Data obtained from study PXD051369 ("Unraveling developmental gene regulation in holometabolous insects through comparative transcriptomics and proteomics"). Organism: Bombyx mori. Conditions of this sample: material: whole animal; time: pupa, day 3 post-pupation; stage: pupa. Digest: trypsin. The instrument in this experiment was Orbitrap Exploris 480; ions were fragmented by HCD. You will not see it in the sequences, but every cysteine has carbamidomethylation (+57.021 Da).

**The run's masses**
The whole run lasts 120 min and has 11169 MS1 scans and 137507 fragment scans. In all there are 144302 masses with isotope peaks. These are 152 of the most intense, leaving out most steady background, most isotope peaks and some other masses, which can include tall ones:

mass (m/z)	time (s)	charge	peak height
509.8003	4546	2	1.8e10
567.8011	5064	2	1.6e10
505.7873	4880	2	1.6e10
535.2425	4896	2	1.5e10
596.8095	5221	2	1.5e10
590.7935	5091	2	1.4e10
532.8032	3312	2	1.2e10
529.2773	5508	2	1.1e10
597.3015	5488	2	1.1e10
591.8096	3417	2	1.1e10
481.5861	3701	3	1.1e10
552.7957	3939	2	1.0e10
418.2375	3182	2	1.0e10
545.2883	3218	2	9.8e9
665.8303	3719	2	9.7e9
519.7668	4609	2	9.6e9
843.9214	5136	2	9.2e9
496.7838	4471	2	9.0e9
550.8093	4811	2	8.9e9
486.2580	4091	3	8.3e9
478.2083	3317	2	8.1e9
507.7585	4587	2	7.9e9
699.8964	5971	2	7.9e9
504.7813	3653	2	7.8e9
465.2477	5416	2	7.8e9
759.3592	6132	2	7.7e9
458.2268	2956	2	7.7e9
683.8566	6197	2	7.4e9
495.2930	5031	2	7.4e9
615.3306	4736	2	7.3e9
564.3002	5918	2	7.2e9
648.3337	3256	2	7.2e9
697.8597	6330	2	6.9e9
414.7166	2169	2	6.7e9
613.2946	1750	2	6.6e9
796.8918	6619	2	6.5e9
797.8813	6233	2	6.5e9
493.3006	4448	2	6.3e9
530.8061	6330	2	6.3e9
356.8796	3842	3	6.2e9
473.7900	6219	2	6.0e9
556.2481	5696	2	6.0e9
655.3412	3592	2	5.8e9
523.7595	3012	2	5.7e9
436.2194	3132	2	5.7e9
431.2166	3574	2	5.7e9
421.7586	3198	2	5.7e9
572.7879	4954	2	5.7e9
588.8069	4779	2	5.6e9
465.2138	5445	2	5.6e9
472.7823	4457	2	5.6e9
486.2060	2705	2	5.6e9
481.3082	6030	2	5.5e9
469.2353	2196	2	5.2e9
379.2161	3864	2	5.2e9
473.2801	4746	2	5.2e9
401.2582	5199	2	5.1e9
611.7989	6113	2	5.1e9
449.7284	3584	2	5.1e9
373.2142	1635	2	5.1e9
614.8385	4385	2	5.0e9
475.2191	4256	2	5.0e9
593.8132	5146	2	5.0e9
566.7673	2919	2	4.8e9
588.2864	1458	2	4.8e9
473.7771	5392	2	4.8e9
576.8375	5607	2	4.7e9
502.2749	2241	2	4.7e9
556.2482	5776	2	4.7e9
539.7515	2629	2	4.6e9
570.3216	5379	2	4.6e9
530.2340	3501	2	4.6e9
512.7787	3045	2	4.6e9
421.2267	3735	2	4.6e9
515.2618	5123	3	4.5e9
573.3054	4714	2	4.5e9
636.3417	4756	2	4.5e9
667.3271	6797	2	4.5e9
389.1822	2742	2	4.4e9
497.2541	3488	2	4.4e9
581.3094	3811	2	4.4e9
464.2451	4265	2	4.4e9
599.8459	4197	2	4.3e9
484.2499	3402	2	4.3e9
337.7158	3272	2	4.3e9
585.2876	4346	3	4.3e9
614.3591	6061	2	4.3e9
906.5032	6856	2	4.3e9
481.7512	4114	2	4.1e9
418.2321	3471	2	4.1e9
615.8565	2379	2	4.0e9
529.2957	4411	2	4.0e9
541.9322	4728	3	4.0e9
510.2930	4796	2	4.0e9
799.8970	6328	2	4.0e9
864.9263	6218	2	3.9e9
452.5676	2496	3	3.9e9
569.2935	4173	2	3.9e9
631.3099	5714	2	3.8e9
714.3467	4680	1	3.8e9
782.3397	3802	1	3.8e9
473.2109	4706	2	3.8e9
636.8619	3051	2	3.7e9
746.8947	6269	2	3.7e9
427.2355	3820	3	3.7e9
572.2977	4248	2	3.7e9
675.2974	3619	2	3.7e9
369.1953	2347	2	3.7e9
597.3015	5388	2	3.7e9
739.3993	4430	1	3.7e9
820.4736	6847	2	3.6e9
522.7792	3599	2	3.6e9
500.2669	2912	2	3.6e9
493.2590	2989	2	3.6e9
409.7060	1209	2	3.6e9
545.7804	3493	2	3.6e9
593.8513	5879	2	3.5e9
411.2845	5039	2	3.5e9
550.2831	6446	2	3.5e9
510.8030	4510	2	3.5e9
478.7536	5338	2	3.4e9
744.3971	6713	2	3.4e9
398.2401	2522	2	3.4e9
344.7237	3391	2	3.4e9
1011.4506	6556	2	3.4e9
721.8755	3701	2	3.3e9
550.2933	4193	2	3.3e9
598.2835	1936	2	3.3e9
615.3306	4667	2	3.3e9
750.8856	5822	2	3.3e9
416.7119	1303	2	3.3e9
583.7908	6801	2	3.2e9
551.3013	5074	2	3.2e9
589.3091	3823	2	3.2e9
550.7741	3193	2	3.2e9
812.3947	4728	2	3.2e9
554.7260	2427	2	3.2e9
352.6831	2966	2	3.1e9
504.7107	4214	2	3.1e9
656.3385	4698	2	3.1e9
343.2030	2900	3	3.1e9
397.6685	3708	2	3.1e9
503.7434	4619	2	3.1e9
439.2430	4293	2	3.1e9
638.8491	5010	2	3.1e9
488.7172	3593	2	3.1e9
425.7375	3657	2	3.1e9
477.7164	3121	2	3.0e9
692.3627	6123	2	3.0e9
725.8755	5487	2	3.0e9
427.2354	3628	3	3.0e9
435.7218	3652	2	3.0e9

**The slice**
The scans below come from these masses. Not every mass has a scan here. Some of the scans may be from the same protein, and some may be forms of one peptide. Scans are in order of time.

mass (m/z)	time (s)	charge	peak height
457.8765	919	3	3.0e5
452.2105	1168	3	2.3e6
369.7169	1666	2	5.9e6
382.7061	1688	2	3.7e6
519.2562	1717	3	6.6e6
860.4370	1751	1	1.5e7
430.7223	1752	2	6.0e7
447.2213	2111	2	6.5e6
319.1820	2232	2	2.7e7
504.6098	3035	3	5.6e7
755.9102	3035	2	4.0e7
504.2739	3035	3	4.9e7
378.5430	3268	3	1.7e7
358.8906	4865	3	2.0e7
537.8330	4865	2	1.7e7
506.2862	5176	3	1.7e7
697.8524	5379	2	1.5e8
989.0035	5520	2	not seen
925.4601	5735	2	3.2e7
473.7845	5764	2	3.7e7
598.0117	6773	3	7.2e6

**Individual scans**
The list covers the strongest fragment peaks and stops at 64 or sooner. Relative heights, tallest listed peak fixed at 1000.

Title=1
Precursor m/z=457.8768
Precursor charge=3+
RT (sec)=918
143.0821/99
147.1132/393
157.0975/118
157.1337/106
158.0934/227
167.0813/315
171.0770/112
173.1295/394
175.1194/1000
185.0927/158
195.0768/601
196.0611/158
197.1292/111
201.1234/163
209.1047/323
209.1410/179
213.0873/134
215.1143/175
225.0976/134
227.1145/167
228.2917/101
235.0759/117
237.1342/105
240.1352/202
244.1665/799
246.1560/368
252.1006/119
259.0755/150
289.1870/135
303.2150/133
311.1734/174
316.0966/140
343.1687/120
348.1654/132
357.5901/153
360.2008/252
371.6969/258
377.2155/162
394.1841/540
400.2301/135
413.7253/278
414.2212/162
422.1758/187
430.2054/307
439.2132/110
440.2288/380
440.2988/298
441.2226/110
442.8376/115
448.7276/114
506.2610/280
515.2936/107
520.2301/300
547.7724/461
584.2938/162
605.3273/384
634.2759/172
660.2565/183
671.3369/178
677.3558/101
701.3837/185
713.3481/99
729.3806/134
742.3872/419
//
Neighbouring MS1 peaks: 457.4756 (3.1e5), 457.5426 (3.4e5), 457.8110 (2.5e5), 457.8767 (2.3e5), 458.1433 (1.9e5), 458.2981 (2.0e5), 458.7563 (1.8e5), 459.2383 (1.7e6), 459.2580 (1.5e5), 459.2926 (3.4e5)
Putative IDs:
1) EM[Oxidation]GASHHVETTR via the M+1 peak (prob. 99%)
Protein: HIG1 domain-containing protein (101746217, A0A8R1WRG4)
Fragment assignments:
  158.09 y1-17
  175.12 y1
  213.09 b2-64
  259.08 b2-18
  316.10 b3-18
  371.70 y6(2+)
  377.22 y3
  440.23 y7(2+)
  506.26 y4
  547.77 y10(2+)
  605.33 y5
  742.39 y6

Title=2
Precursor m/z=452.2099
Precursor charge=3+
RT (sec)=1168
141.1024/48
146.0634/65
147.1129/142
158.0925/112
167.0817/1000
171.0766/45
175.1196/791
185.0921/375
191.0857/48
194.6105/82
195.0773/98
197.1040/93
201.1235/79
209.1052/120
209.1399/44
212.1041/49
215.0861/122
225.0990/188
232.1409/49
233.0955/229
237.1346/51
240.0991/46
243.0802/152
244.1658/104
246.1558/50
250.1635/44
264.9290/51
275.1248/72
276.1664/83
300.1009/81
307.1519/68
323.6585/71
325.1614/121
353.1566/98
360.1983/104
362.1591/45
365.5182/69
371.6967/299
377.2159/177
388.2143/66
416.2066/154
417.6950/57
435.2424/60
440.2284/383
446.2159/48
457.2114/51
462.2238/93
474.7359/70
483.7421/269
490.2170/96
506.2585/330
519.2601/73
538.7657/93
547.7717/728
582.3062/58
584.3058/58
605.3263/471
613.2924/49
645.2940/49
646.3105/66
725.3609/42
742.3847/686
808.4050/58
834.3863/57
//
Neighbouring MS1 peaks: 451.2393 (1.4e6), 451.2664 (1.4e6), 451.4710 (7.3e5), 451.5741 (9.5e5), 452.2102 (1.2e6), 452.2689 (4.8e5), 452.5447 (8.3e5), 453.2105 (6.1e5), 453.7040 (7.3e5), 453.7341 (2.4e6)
Putative IDs:
1) EMGASHHVETTR (prob. 99%)
Protein: HIG1 domain-containing protein (101746217, A0A8R1WRG4)
Fragment assignments:
  158.09 y1-17
  175.12 y1
  197.10 int SH-28
  209.14 int HV-28
  225.10 int SH
  233.10 a2
  237.13 int HV
  243.08 b2-18
  275.12 int HH
  276.17 y2
  300.10 b3-18
  353.16 int GASH
  362.16 int SHH
  365.52 y10(3+)
  371.70 y6(2+)
  377.22 y3
  440.23 y7(2+)
  474.74 y8-18(2+)
  483.74 y8(2+)
  506.26 y4
  519.26 y9(2+)
  538.77 y10-18(2+)
  547.77 y10(2+)
  605.33 y5
  613.29 y11(2+)
  725.36 y6-17
  742.38 y6

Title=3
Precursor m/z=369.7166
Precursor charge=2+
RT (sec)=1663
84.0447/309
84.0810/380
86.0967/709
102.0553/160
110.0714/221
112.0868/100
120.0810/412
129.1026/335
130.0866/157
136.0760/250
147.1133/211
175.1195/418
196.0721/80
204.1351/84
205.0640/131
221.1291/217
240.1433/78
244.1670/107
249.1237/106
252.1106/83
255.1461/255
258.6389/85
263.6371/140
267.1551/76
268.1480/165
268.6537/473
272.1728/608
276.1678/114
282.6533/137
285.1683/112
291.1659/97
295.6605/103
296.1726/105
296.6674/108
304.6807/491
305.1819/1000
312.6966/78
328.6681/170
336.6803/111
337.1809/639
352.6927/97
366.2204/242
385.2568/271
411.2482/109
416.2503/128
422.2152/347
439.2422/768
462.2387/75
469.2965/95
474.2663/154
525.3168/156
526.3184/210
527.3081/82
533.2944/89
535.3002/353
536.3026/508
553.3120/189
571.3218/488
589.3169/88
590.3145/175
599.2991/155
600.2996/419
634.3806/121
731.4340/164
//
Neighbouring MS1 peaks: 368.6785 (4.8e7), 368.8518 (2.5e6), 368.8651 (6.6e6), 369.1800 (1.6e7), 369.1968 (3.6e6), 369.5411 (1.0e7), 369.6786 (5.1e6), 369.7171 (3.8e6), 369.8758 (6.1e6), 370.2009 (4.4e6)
Putative IDs:
1) NHGILGK (prob. 95%)
Protein: Fibroin heavy chain (FIBH, P05790)
Fragment assignments:
  84.08 immonium K-17
  86.10 immonium L/I
  110.07 immonium H
  129.10 y1-18
  130.09 y1-17
  147.11 y1
  204.14 y2
  244.17 y5(2+)
  252.11 b2
  296.67 b6(2+)
  312.70 y6(2+)
  422.22 b4
  535.30 b5

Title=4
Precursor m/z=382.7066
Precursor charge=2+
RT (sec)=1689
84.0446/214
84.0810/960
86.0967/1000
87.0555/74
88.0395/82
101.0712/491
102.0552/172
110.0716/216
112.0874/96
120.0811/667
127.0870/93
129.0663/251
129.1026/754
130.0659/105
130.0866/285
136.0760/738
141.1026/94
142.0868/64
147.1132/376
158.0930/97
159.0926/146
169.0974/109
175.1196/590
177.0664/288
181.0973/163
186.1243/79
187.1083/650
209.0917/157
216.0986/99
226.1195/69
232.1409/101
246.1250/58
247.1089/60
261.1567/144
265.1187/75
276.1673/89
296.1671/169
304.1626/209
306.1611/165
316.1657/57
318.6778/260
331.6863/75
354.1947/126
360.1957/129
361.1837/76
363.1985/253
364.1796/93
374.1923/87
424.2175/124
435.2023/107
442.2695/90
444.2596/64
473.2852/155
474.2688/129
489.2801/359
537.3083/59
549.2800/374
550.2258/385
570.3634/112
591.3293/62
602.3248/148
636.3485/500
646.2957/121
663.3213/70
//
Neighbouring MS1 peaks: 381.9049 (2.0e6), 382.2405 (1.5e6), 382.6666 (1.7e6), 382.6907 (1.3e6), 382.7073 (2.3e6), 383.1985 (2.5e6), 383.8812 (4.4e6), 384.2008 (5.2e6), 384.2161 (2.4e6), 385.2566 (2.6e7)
Putative IDs:
1) QFGSIGR (prob. 90%)
Protein: ubiquitinyl hydrolase 1 (A0A8R2R183)
Fragment assignments:
  84.04 immonium Q-17
  86.10 immonium L/I
  101.07 a1
  112.09 immonium R-17
  120.08 immonium F
  158.09 y1-17
  175.12 y1
  232.14 y2
  318.68 y6(2+)
  374.19 precursor-17(2+)
  489.28 y5
  636.35 y6

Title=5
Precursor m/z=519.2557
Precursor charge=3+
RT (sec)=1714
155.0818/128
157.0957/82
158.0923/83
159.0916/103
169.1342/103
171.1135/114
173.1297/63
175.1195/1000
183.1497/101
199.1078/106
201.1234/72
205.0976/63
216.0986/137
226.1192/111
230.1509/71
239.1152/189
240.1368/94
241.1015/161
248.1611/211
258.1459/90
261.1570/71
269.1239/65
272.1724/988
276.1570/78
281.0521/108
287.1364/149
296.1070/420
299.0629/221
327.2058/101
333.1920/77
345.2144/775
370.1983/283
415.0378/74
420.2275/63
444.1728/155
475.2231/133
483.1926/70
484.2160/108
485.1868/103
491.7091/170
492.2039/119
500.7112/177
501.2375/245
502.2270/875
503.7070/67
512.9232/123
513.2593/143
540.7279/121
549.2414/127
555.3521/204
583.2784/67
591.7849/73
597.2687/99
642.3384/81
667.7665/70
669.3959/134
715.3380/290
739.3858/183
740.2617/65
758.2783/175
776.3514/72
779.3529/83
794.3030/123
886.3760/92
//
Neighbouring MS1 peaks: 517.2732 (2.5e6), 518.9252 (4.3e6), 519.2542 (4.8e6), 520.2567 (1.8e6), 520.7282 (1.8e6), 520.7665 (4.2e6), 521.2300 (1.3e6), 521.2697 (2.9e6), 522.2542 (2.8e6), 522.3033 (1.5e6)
Putative IDs:
1) HTETCEKNPLPTK via the M+1 peak (prob. 90%)
Protein: Thymosin isoform 1 (733028, Q1HPK5)
Fragment assignments:
  230.15 y2-18
  239.12 b2
  248.16 y2
  327.21 y3-18
  345.21 y3
  491.71 b8-18(2+)
  492.20 b8-17(2+)
  500.71 b8(2+)
  512.92 precursor-18(3+)
  513.26 precursor-18(3+) iso1
  540.73 b9-17(2+)
  549.24 b9(2+)
  555.35 y5
  597.27 b10-17(2+)
  669.40 y6
  758.28 b6
  886.38 b7

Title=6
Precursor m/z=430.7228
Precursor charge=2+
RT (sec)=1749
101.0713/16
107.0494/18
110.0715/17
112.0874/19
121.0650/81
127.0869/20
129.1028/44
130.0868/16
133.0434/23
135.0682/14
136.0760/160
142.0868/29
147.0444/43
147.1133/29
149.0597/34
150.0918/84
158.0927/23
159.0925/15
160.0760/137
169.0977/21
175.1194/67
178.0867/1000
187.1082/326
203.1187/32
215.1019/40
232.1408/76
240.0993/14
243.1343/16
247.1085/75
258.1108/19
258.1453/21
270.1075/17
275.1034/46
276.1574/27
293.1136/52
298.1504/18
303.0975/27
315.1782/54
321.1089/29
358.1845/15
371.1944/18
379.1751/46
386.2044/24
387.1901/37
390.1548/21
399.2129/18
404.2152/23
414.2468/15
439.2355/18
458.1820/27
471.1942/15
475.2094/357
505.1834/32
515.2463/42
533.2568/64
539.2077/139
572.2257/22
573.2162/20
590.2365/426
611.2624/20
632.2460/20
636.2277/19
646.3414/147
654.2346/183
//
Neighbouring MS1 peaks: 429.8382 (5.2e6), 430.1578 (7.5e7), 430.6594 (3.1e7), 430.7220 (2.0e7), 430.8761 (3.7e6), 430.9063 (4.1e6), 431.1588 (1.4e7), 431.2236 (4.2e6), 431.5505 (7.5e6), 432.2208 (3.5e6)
Putative IDs:
1) DVIEQEK (prob. 90%)
Protein: Thymosin isoform 1 (733028, Q1HPK5)
Fragment assignments:
  101.07 immonium Q
  129.10 y1-18
  130.09 y1-17
  147.11 y1
  187.11 a2
  215.10 b2
  258.15 y2-18
  276.16 y2
  386.20 y3-18
  387.19 y3-17
  404.22 y3
  515.25 y4-18
  533.26 y4
  646.34 y5

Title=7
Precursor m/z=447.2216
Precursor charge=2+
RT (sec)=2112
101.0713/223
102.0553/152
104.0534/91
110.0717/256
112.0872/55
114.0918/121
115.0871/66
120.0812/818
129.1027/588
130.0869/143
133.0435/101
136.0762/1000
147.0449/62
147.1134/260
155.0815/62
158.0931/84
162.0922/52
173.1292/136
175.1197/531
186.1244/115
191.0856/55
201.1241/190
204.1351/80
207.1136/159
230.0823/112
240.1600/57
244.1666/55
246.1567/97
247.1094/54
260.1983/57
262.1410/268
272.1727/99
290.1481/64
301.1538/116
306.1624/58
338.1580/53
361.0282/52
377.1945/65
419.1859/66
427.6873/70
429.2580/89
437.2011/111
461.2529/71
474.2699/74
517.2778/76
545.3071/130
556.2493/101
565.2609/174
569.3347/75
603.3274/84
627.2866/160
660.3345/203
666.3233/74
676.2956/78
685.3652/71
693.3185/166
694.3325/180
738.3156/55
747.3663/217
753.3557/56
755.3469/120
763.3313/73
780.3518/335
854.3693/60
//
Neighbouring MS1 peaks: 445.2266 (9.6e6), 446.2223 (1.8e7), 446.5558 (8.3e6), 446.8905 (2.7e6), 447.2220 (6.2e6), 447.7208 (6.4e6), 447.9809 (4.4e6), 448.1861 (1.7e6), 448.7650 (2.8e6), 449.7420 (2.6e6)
Putative IDs:
1) LSQQMMR (prob. 99%)
Protein: HIG1 domain-containing protein (101746217, A0A8R1WRG4)
Fragment assignments:
  101.07 immonium Q
  104.05 immonium M
  112.09 immonium R-17
  158.09 y1-17
  173.13 a2
  175.12 y1
  201.12 b2
  306.16 y2
  437.20 y3
  565.26 y4
  676.30 y5-17
  693.32 y5
  763.33 y6-17
  780.35 y6

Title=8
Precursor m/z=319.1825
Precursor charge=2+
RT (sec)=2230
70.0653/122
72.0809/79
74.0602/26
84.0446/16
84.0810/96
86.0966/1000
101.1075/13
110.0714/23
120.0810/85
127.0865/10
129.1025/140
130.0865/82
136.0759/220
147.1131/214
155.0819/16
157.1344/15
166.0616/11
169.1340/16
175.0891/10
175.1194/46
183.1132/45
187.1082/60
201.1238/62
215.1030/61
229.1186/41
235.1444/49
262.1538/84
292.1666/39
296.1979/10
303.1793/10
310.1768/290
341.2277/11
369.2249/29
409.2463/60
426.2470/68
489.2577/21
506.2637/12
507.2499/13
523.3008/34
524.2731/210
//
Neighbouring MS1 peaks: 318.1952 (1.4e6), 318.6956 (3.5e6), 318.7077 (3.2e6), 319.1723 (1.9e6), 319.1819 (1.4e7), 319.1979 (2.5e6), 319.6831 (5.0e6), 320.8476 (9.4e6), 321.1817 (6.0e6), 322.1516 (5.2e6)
Putative IDs: none found

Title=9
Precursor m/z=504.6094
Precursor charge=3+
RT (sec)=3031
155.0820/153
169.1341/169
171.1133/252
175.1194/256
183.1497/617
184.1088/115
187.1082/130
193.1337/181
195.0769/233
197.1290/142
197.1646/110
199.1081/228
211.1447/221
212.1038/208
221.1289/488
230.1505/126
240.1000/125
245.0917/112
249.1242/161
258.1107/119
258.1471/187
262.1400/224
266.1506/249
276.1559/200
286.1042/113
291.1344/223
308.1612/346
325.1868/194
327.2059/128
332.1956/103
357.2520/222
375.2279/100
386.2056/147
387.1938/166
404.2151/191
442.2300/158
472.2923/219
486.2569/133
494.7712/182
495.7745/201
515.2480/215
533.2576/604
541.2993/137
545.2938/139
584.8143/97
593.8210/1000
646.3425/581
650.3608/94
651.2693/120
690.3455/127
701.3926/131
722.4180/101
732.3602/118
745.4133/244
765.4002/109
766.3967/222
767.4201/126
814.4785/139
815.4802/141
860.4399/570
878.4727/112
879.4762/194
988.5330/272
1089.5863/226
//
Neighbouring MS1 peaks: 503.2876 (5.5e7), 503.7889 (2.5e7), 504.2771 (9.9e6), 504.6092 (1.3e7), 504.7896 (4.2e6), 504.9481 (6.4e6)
Putative IDs:
1) NPLPTKDVIEQEK via the M+1 peak (prob. 99%)
Protein: Thymosin isoform 1 (733028, Q1HPK5)
Fragment assignments:
  171.11 int PT-28
  183.15 int PL-28
  184.11 a2
  195.08 b2-17
  199.11 int PT
  211.14 int PL
  212.10 b2
  230.15 int TK
  240.10 int EQ-18
  258.11 int EQ
  258.15 y2-18
  276.16 y2
  308.16 b3-17
  325.19 b3
  327.21 int PTK
  386.21 y3-18
  404.22 y3
  442.23 int PTKD
  486.26 y8-17(2+)
  494.77 y8(2+)
  515.25 y4-18
  533.26 y4
  541.30 int PTKDV
  545.29 y9(2+)
  584.81 y10-18(2+)
  593.82 y10(2+)
  646.34 y5
  650.36 y11(2+)
  745.41 y6
  860.44 y7
  988.53 y8
  1089.59 y9

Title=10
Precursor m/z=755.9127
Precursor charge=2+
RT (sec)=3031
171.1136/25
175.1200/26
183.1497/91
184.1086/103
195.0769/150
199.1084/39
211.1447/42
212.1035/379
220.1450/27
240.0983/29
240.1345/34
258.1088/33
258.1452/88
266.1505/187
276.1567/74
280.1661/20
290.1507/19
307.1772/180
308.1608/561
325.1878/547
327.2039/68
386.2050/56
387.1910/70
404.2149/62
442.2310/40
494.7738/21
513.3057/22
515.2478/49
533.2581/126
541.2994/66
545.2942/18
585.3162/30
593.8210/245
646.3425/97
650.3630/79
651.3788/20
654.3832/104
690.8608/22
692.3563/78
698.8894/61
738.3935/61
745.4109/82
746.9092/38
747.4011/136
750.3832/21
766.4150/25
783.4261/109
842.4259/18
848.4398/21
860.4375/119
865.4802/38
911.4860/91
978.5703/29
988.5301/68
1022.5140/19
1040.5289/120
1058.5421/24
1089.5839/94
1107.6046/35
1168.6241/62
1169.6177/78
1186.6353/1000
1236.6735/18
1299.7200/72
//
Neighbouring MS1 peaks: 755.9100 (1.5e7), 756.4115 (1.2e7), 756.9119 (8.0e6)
Relative to scan 6, the neutral mass is about 650.38 Da heavier. Recurring here: that scan's y2, y3, y4 and y5. Shifted by that mass: that scan's b2 to 865.48 (b8 here).
Putative IDs:
1) NPLPTKDVIEQEK (prob. 99%)
Protein: Thymosin isoform 1 (733028, Q1HPK5)
Fragment assignments:
  171.11 int PT-28
  183.15 int PL-28
  184.11 a2
  195.08 b2-17
  199.11 int PT
  211.14 int PL
  212.10 b2
  240.10 int EQ-18
  258.11 int EQ
  258.15 y2-18
  276.16 y2
  307.18 b3-18
  308.16 b3-17
  325.19 b3
  327.20 int PTK
  386.21 y3-18
  387.19 y3-17
  404.21 y3
  442.23 int PTKD
  494.77 y8(2+)
  515.25 y4-18
  533.26 y4
  541.30 int PTKDV
  545.29 y9(2+)
  593.82 y10(2+)
  646.34 y5
  650.36 y11(2+)
  651.38 b6
  654.38 int PTKDVI
  698.89 y12(2+)
  745.41 y6
  746.91 precursor-18(2+)
  747.40 precursor-17(2+)
  766.42 b7
  842.43 y7-18
  860.44 y7
  865.48 b8
  978.57 b9
  988.53 y8
  1089.58 y9
  1107.60 b10
  1168.62 y10-18
  1169.62 y10-17
  1186.64 y10
  1299.72 y11

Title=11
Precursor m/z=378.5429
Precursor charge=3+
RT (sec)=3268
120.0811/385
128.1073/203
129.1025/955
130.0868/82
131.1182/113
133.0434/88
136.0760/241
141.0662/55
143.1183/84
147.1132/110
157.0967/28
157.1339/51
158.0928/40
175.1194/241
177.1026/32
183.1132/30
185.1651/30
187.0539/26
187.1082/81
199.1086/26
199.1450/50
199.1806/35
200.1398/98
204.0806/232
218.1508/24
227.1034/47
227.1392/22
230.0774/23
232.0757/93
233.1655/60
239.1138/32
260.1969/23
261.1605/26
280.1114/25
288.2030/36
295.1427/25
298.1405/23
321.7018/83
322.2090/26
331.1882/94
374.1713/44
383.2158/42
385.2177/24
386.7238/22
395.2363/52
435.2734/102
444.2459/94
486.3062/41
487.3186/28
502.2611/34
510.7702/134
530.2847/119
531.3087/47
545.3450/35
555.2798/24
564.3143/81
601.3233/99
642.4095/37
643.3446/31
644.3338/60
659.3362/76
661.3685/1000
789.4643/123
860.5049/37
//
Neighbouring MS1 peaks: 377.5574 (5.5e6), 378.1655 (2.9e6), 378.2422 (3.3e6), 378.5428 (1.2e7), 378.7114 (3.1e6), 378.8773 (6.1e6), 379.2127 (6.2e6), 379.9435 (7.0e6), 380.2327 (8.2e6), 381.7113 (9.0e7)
Putative IDs:
1) LCAKPEFLR (prob. 99%)
Protein: NAD(P)H-hydrate epimerase (A0A8R1WFV6)
Fragment assignments:
  120.08 immonium F
  133.04 immonium C(cam)
  158.09 y1-17
  175.12 y1
  288.20 y2
  331.19 y5(2+)
  374.17 int PEF
  386.72 y6-17(2+)
  395.24 y6(2+)
  435.27 y3
  502.26 y8-17(2+)
  510.77 y8(2+)
  564.31 y4
  661.37 y5
  789.46 y6
  860.50 y7

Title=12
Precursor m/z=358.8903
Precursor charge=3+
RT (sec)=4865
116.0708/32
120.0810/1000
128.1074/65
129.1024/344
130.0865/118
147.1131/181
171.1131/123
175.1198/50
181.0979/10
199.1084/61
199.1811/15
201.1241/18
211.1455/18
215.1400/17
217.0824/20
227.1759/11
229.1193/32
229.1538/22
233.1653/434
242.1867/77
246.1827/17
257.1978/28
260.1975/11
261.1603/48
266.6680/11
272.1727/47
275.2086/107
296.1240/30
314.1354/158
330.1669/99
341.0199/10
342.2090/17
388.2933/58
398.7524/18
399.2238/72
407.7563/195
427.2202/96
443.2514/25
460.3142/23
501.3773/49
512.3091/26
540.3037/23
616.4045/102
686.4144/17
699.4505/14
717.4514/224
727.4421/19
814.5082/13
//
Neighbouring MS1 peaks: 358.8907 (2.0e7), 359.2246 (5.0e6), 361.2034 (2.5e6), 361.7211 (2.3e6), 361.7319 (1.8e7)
Putative IDs:
1) FLPTDILKK (prob. 99%)
Protein: NAD(P)H-hydrate epimerase (A0A8R1WFV6)
Fragment assignments:
  120.08 immonium F
  129.10 y1-18
  130.09 y1-17
  147.11 y1
  171.11 int PT-28
  181.10 int PT-18
  199.11 int PT
  199.18 int IL-28
  201.12 int DI-28
  211.15 int LP
  217.08 int TD
  227.18 int IL
  229.12 int DI
  233.17 a2
  242.19 int LK
  257.20 y2-18
  261.16 b2
  272.17 y7(3+)
  275.21 y2
  296.12 int PTD-18
  314.14 int PTD
  330.17 int TDI
  388.29 y3
  398.75 y7-18(2+)
  407.76 y7(2+)
  427.22 int LPTD
  443.25 int TDIL
  501.38 y4
  540.30 int PTDIL
  616.40 y5
  717.45 y6
  814.51 y7

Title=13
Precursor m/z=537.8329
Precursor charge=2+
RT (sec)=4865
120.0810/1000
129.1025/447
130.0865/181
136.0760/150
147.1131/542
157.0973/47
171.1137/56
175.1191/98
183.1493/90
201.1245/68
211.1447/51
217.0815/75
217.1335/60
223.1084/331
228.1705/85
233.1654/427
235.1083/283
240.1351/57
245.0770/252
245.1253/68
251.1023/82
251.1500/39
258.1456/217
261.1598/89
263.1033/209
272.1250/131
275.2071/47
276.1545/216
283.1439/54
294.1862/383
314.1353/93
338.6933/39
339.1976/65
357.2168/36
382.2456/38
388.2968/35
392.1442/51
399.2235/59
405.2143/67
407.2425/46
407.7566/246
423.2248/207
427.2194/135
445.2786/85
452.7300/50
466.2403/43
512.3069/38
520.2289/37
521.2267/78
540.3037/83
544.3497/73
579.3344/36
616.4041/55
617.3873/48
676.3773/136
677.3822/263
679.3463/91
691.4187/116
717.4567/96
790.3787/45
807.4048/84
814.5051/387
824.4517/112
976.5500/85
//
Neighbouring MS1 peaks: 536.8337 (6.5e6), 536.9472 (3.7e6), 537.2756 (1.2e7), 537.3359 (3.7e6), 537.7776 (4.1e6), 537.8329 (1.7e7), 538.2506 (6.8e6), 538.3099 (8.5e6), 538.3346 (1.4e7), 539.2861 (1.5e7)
Same neutral mass as scan 12, in a different charge state and at about the same time. The peaks in common include that scan's b2, y1, y2, y3, y5, y6, y7 and y7(2+).
Putative IDs:
1) FLPTDILKK (prob. 99%)
Protein: NAD(P)H-hydrate epimerase (A0A8R1WFV6)
Fragment assignments:
  120.08 immonium F
  129.10 y1-18
  130.09 y1-17
  147.11 y1
  233.17 a2
  261.16 b2
  275.21 y2
  314.14 int PTD
  388.30 y3
  407.76 y7(2+)
  427.22 int LPTD
  540.30 int PTDIL
  616.40 y5
  717.46 y6
  814.51 y7

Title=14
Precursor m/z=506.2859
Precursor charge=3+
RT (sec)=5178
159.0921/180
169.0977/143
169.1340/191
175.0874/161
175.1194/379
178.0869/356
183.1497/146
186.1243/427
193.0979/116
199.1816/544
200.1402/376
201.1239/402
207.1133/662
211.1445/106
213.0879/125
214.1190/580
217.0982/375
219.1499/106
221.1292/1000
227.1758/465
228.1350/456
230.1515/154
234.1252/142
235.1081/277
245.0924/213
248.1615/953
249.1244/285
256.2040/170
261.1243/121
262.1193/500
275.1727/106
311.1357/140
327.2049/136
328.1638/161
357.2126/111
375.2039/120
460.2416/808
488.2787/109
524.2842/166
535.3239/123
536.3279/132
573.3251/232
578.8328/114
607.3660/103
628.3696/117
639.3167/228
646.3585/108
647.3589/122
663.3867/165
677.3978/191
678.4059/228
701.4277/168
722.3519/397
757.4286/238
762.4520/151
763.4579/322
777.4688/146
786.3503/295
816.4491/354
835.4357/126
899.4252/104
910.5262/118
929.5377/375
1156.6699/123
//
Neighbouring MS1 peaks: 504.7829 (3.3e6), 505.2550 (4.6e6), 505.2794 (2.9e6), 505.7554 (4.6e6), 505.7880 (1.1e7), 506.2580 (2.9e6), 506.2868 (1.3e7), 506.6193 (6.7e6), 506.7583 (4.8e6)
Putative IDs:
1) FNVNIIDKLPDTK (prob. 99%)
Protein: NAD(P)H-hydrate epimerase (A0A8R1WFV6)
Fragment assignments:
  230.15 y2-18
  234.13 a2
  245.09 b2-17
  248.16 y2
  262.12 b2
  327.20 int VNI
  328.16 int NVN
  357.21 int IDK
  460.24 y4
  573.33 y5
  578.83 y10(2+)
  628.37 y11(2+)
  701.43 y6
  816.45 y7
  929.54 y8
  1156.67 y10

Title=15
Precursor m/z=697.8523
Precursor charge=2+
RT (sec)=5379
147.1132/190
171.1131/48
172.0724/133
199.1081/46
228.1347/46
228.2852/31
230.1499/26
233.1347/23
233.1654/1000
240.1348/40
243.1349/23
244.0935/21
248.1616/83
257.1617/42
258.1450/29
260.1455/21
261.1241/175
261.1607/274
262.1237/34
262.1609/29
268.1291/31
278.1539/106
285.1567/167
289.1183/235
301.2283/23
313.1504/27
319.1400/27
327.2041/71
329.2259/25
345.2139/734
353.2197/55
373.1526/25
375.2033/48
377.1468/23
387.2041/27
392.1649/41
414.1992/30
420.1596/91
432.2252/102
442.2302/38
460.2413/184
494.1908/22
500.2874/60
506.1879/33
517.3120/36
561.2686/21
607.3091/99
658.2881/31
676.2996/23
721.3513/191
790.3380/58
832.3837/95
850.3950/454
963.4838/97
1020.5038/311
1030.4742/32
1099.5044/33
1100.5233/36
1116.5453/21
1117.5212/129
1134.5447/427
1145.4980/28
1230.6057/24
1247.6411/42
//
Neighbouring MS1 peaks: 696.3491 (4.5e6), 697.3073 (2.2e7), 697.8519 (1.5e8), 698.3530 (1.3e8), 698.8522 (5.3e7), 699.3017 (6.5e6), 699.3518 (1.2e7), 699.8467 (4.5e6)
Putative IDs:
1) FLNGIENFDPTK (prob. 99%)
Protein: Thymosin isoform 1 (733028, Q1HPK5)
Fragment assignments:
  147.11 y1
  171.11 int GI
  172.07 int NG
  199.11 int PT
  228.13 int LN
  230.15 y2-18
  233.17 a2
  243.13 int IE
  244.09 int EN
  248.16 y2
  261.16 b2
  285.16 int LNG
  327.20 y3-18
  345.21 y3
  375.20 b3
  377.15 int NFD
  414.20 int NGIE
  432.23 b4
  442.23 y4-18
  460.24 y4
  506.19 int ENFD
  607.31 y5
  721.35 y6
  832.38 y7-18
  850.40 y7
  963.48 y8
  1020.50 y9
  1117.52 y10-17
  1134.54 y10
  1230.61 y11-17
  1247.64 y11

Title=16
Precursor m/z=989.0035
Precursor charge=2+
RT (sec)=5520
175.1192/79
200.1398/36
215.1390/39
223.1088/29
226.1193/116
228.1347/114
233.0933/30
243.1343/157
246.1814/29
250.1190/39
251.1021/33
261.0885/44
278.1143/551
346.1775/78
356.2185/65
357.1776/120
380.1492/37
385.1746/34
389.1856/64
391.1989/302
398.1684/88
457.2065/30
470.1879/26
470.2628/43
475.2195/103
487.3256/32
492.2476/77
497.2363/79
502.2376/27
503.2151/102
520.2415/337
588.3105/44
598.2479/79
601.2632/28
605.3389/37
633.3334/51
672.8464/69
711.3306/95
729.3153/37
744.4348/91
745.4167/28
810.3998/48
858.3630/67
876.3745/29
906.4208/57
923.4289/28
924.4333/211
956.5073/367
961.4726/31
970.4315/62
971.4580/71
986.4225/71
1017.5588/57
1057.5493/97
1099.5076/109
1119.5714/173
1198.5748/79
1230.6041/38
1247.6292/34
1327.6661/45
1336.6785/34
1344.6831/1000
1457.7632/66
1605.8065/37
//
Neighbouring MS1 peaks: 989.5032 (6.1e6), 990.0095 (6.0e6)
Putative IDs:
1) YNLEIPQYPDQEQIVK (prob. 99%)
Protein: NAD(P)H-hydrate epimerase (A0A8R1WFV6)
Fragment assignments:
  200.14 int NL-28
  215.14 int LE-28
  226.12 int PQ
  228.13 int NL
  243.13 int LE
  246.18 y2
  250.12 a2
  261.09 b2-17
  278.11 b2
  356.22 int LEI
  357.18 int NLE
  389.19 int PQY
  391.20 b3
  470.19 int PDQE
  470.26 int NLEI
  487.33 y4
  492.25 a4
  503.22 b4-17
  520.24 b4
  598.25 int PDQEQ
  601.26 int PQYPD
  672.85 y11(2+)
  711.33 int PDQEQI
  956.51 y8
  1119.57 y9
  1230.60 y10-17
  1247.63 y10
  1327.67 y11-17
  1344.68 y11
  1457.76 y12

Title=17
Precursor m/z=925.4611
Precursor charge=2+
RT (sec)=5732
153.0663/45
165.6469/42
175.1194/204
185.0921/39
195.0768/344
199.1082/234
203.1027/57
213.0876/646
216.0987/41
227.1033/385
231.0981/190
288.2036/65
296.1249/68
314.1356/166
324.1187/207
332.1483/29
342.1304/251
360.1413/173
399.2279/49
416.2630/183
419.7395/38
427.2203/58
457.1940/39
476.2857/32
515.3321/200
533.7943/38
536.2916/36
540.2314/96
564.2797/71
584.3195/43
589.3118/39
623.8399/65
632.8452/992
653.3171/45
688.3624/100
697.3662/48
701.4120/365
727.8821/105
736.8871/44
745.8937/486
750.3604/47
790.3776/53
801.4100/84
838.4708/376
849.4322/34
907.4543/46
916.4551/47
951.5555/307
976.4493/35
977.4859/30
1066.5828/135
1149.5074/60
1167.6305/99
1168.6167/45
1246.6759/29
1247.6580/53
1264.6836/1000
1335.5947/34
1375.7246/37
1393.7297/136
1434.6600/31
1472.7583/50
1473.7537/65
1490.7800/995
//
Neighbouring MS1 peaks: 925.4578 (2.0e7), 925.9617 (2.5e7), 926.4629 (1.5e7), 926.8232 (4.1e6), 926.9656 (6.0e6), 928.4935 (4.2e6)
Putative IDs:
1) [Acetyl]-STEPEPTDLHWVQLR (prob. 99%)
Protein: HIG1 domain-containing protein (101746217, A0A8R1WRG4)
Fragment assignments:
  175.12 y1
  199.11 int PT
  203.10 a2
  213.09 b2-18
  227.10 int EP
  231.10 b2
  288.20 y2
  296.12 int PTD-18
  314.14 int PTD
  332.15 a3
  342.13 b3-18
  360.14 b3
  416.26 y3
  427.22 int PTDL
  457.19 b4
  476.29 y7(2+)
  515.33 y4
  533.79 y8(2+)
  540.23 int PEPTD
  564.28 int PTDLH
  584.32 y9(2+)
  623.84 y10-18(2+)
  632.85 y10(2+)
  653.32 int PEPTDL
  688.36 y11-18(2+)
  697.37 y11(2+)
  701.41 y5
  736.89 y12-18(2+)
  745.89 y12(2+)
  750.36 int PTDLHW
  801.41 y13-18(2+)
  838.47 y6
  916.46 precursor-18(2+)
  951.56 y7
  1066.58 y8
  1149.51 b10
  1167.63 y9
  1246.68 y10-18
  1247.66 y10-17
  1264.68 y10
  1335.59 b11
  1375.72 y11-18
  1393.73 y11
  1434.66 b12
  1472.76 y12-18
  1473.75 y12-17
  1490.78 y12

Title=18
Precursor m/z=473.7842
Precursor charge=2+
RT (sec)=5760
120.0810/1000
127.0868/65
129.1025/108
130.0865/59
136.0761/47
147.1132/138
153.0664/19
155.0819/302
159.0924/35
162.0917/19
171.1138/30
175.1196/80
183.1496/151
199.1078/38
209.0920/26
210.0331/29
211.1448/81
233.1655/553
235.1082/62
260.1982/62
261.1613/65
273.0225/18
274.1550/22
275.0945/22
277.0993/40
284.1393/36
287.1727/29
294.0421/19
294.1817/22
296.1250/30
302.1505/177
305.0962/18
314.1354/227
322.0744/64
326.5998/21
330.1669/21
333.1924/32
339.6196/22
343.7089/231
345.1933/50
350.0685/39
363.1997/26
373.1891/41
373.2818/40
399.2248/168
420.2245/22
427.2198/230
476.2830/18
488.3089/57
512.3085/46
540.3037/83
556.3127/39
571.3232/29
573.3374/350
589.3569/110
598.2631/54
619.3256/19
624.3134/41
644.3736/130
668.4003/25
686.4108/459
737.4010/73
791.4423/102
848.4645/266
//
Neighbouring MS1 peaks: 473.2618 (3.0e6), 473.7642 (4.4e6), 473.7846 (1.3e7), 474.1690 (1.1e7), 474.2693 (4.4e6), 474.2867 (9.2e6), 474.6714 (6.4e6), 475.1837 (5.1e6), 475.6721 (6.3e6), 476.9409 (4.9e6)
Compared with scan 12, this peptide measures about 128.10 Da lighter. Shared peaks include that scan's b2 and y1. Moved by the same mass: that scan's y3 to 260.20 (y2 here), y4 to 373.28 (y3 here), y5 to 488.31 (y4 here), y6 to 589.36 (y5 here), y7 to 686.41 (y6 here).
Putative IDs:
1) FLPTDILK (prob. 99%)
Protein: NAD(P)H-hydrate epimerase (A0A8R1WFV6)
Fragment assignments:
  120.08 immonium F
  129.10 y1-18
  130.09 y1-17
  147.11 y1
  171.11 int PT-28
  183.15 int LP-28
  199.11 int PT
  211.14 int LP
  233.17 a2
  260.20 y2
  261.16 b2
  296.13 int PTD-18
  314.14 int PTD
  330.17 int TDI
  343.71 y6(2+)
  373.28 y3
  427.22 int LPTD
  488.31 y4
  540.30 int PTDIL
  589.36 y5
  668.40 y6-18
  686.41 y6

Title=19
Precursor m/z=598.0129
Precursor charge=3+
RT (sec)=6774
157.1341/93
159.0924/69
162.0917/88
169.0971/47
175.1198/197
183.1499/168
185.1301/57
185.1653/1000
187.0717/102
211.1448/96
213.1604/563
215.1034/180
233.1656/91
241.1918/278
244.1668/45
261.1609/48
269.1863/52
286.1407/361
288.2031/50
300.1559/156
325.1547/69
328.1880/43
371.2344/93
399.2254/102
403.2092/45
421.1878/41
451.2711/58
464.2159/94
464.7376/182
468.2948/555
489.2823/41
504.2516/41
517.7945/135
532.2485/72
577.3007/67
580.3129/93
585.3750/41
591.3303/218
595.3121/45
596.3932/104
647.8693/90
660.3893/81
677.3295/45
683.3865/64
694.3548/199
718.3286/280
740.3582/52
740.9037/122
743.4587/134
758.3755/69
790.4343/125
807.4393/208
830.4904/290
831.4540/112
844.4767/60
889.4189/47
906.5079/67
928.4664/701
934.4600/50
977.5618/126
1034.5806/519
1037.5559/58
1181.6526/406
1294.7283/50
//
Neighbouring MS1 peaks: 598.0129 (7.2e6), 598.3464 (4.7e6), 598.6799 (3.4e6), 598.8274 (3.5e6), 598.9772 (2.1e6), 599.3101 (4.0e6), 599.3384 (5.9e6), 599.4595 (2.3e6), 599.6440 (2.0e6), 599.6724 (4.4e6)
Putative IDs:
1) VLVDALFGFSFKPPVR (prob. 99%)
Protein: NAD(P)H-hydrate epimerase (A0A8R1WFV6)
Fragment assignments:
  157.13 int AL-28
  175.12 y1
  185.13 int AL
  185.17 a2
  187.07 int DA
  213.16 b2
  215.10 int VD
  233.17 int LF-28
  261.16 int LF
  286.14 int VDA
  300.16 int DAL
  328.19 int LVD
  399.23 int LVDA
  451.27 y4-17
  468.29 y4
  489.28 y8(2+)
  517.79 y9(2+)
  591.33 y10(2+)
  596.39 y5
  647.87 y11(2+)
  683.39 y12(2+)
  740.90 y13(2+)
  743.46 y6
  790.43 y14(2+)
  830.49 y7
  977.56 y8
  1034.58 y9
  1181.65 y10
  1294.73 y11

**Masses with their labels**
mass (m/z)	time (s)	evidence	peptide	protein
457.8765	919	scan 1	EM[Oxidation]GASHHVETTR via the M+1 peak	HIG1 domain-containing protein (A0A8R1WRG4)
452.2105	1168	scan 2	EMGASHHVETTR	HIG1 domain-containing protein (A0A8R1WRG4)
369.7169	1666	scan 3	NHGILGK	FIBH
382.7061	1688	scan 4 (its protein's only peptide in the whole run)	QFGSIGR	ubiquitinyl hydrolase 1 (A0A8R2R183) (rests on one peptide)
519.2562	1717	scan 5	HTETCEKNPLPTK via the M+1 peak	Thymosin isoform 1 (Q1HPK5)
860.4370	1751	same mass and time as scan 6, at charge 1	DVIEQEK	Thymosin isoform 1 (Q1HPK5)
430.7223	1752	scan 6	DVIEQEK	Thymosin isoform 1 (Q1HPK5)
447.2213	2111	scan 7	LSQQMMR	HIG1 domain-containing protein (A0A8R1WRG4)
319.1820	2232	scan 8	unassigned	-
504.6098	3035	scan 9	NPLPTKDVIEQEK via the M+1 peak	Thymosin isoform 1 (Q1HPK5)
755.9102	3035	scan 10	NPLPTKDVIEQEK	Thymosin isoform 1 (Q1HPK5)
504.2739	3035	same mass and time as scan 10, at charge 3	NPLPTKDVIEQEK	Thymosin isoform 1 (Q1HPK5)
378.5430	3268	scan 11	LCAKPEFLR	NAD(P)H-hydrate epimerase (A0A8R1WFV6)
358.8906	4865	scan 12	FLPTDILKK	NAD(P)H-hydrate epimerase (A0A8R1WFV6)
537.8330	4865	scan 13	FLPTDILKK	NAD(P)H-hydrate epimerase (A0A8R1WFV6)
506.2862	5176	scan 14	FNVNIIDKLPDTK	NAD(P)H-hydrate epimerase (A0A8R1WFV6)
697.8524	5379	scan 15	FLNGIENFDPTK	Thymosin isoform 1 (Q1HPK5)
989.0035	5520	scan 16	YNLEIPQYPDQEQIVK	NAD(P)H-hydrate epimerase (A0A8R1WFV6)
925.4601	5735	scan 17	[Acetyl]-STEPEPTDLHWVQLR	HIG1 domain-containing protein (A0A8R1WRG4)
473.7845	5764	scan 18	FLPTDILK	NAD(P)H-hydrate epimerase (A0A8R1WFV6)
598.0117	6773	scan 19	VLVDALFGFSFKPPVR	NAD(P)H-hydrate epimerase (A0A8R1WFV6)

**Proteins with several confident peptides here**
- Scans 1, 2, 7 and 17: 3 peptides of HIG1 domain-containing protein (101746217, A0A8R1WRG4). These scans cover residues 2-16, 18-29 and 67-73 of its 99 residues.
- Scans 5, 6, 9, 10 and 15: 4 peptides of Thymosin isoform 1 (733028, Q1HPK5). These scans cover residues 135-146 and 149-168 of its 170 residues.
- Scans 11, 12, 13, 14, 16, 18 and 19: 6 peptides of NAD(P)H-hydrate epimerase (A0A8R1WFV6). These scans cover residues 135-147, 155-170, 221-229 and 239-263 of its 266 residues.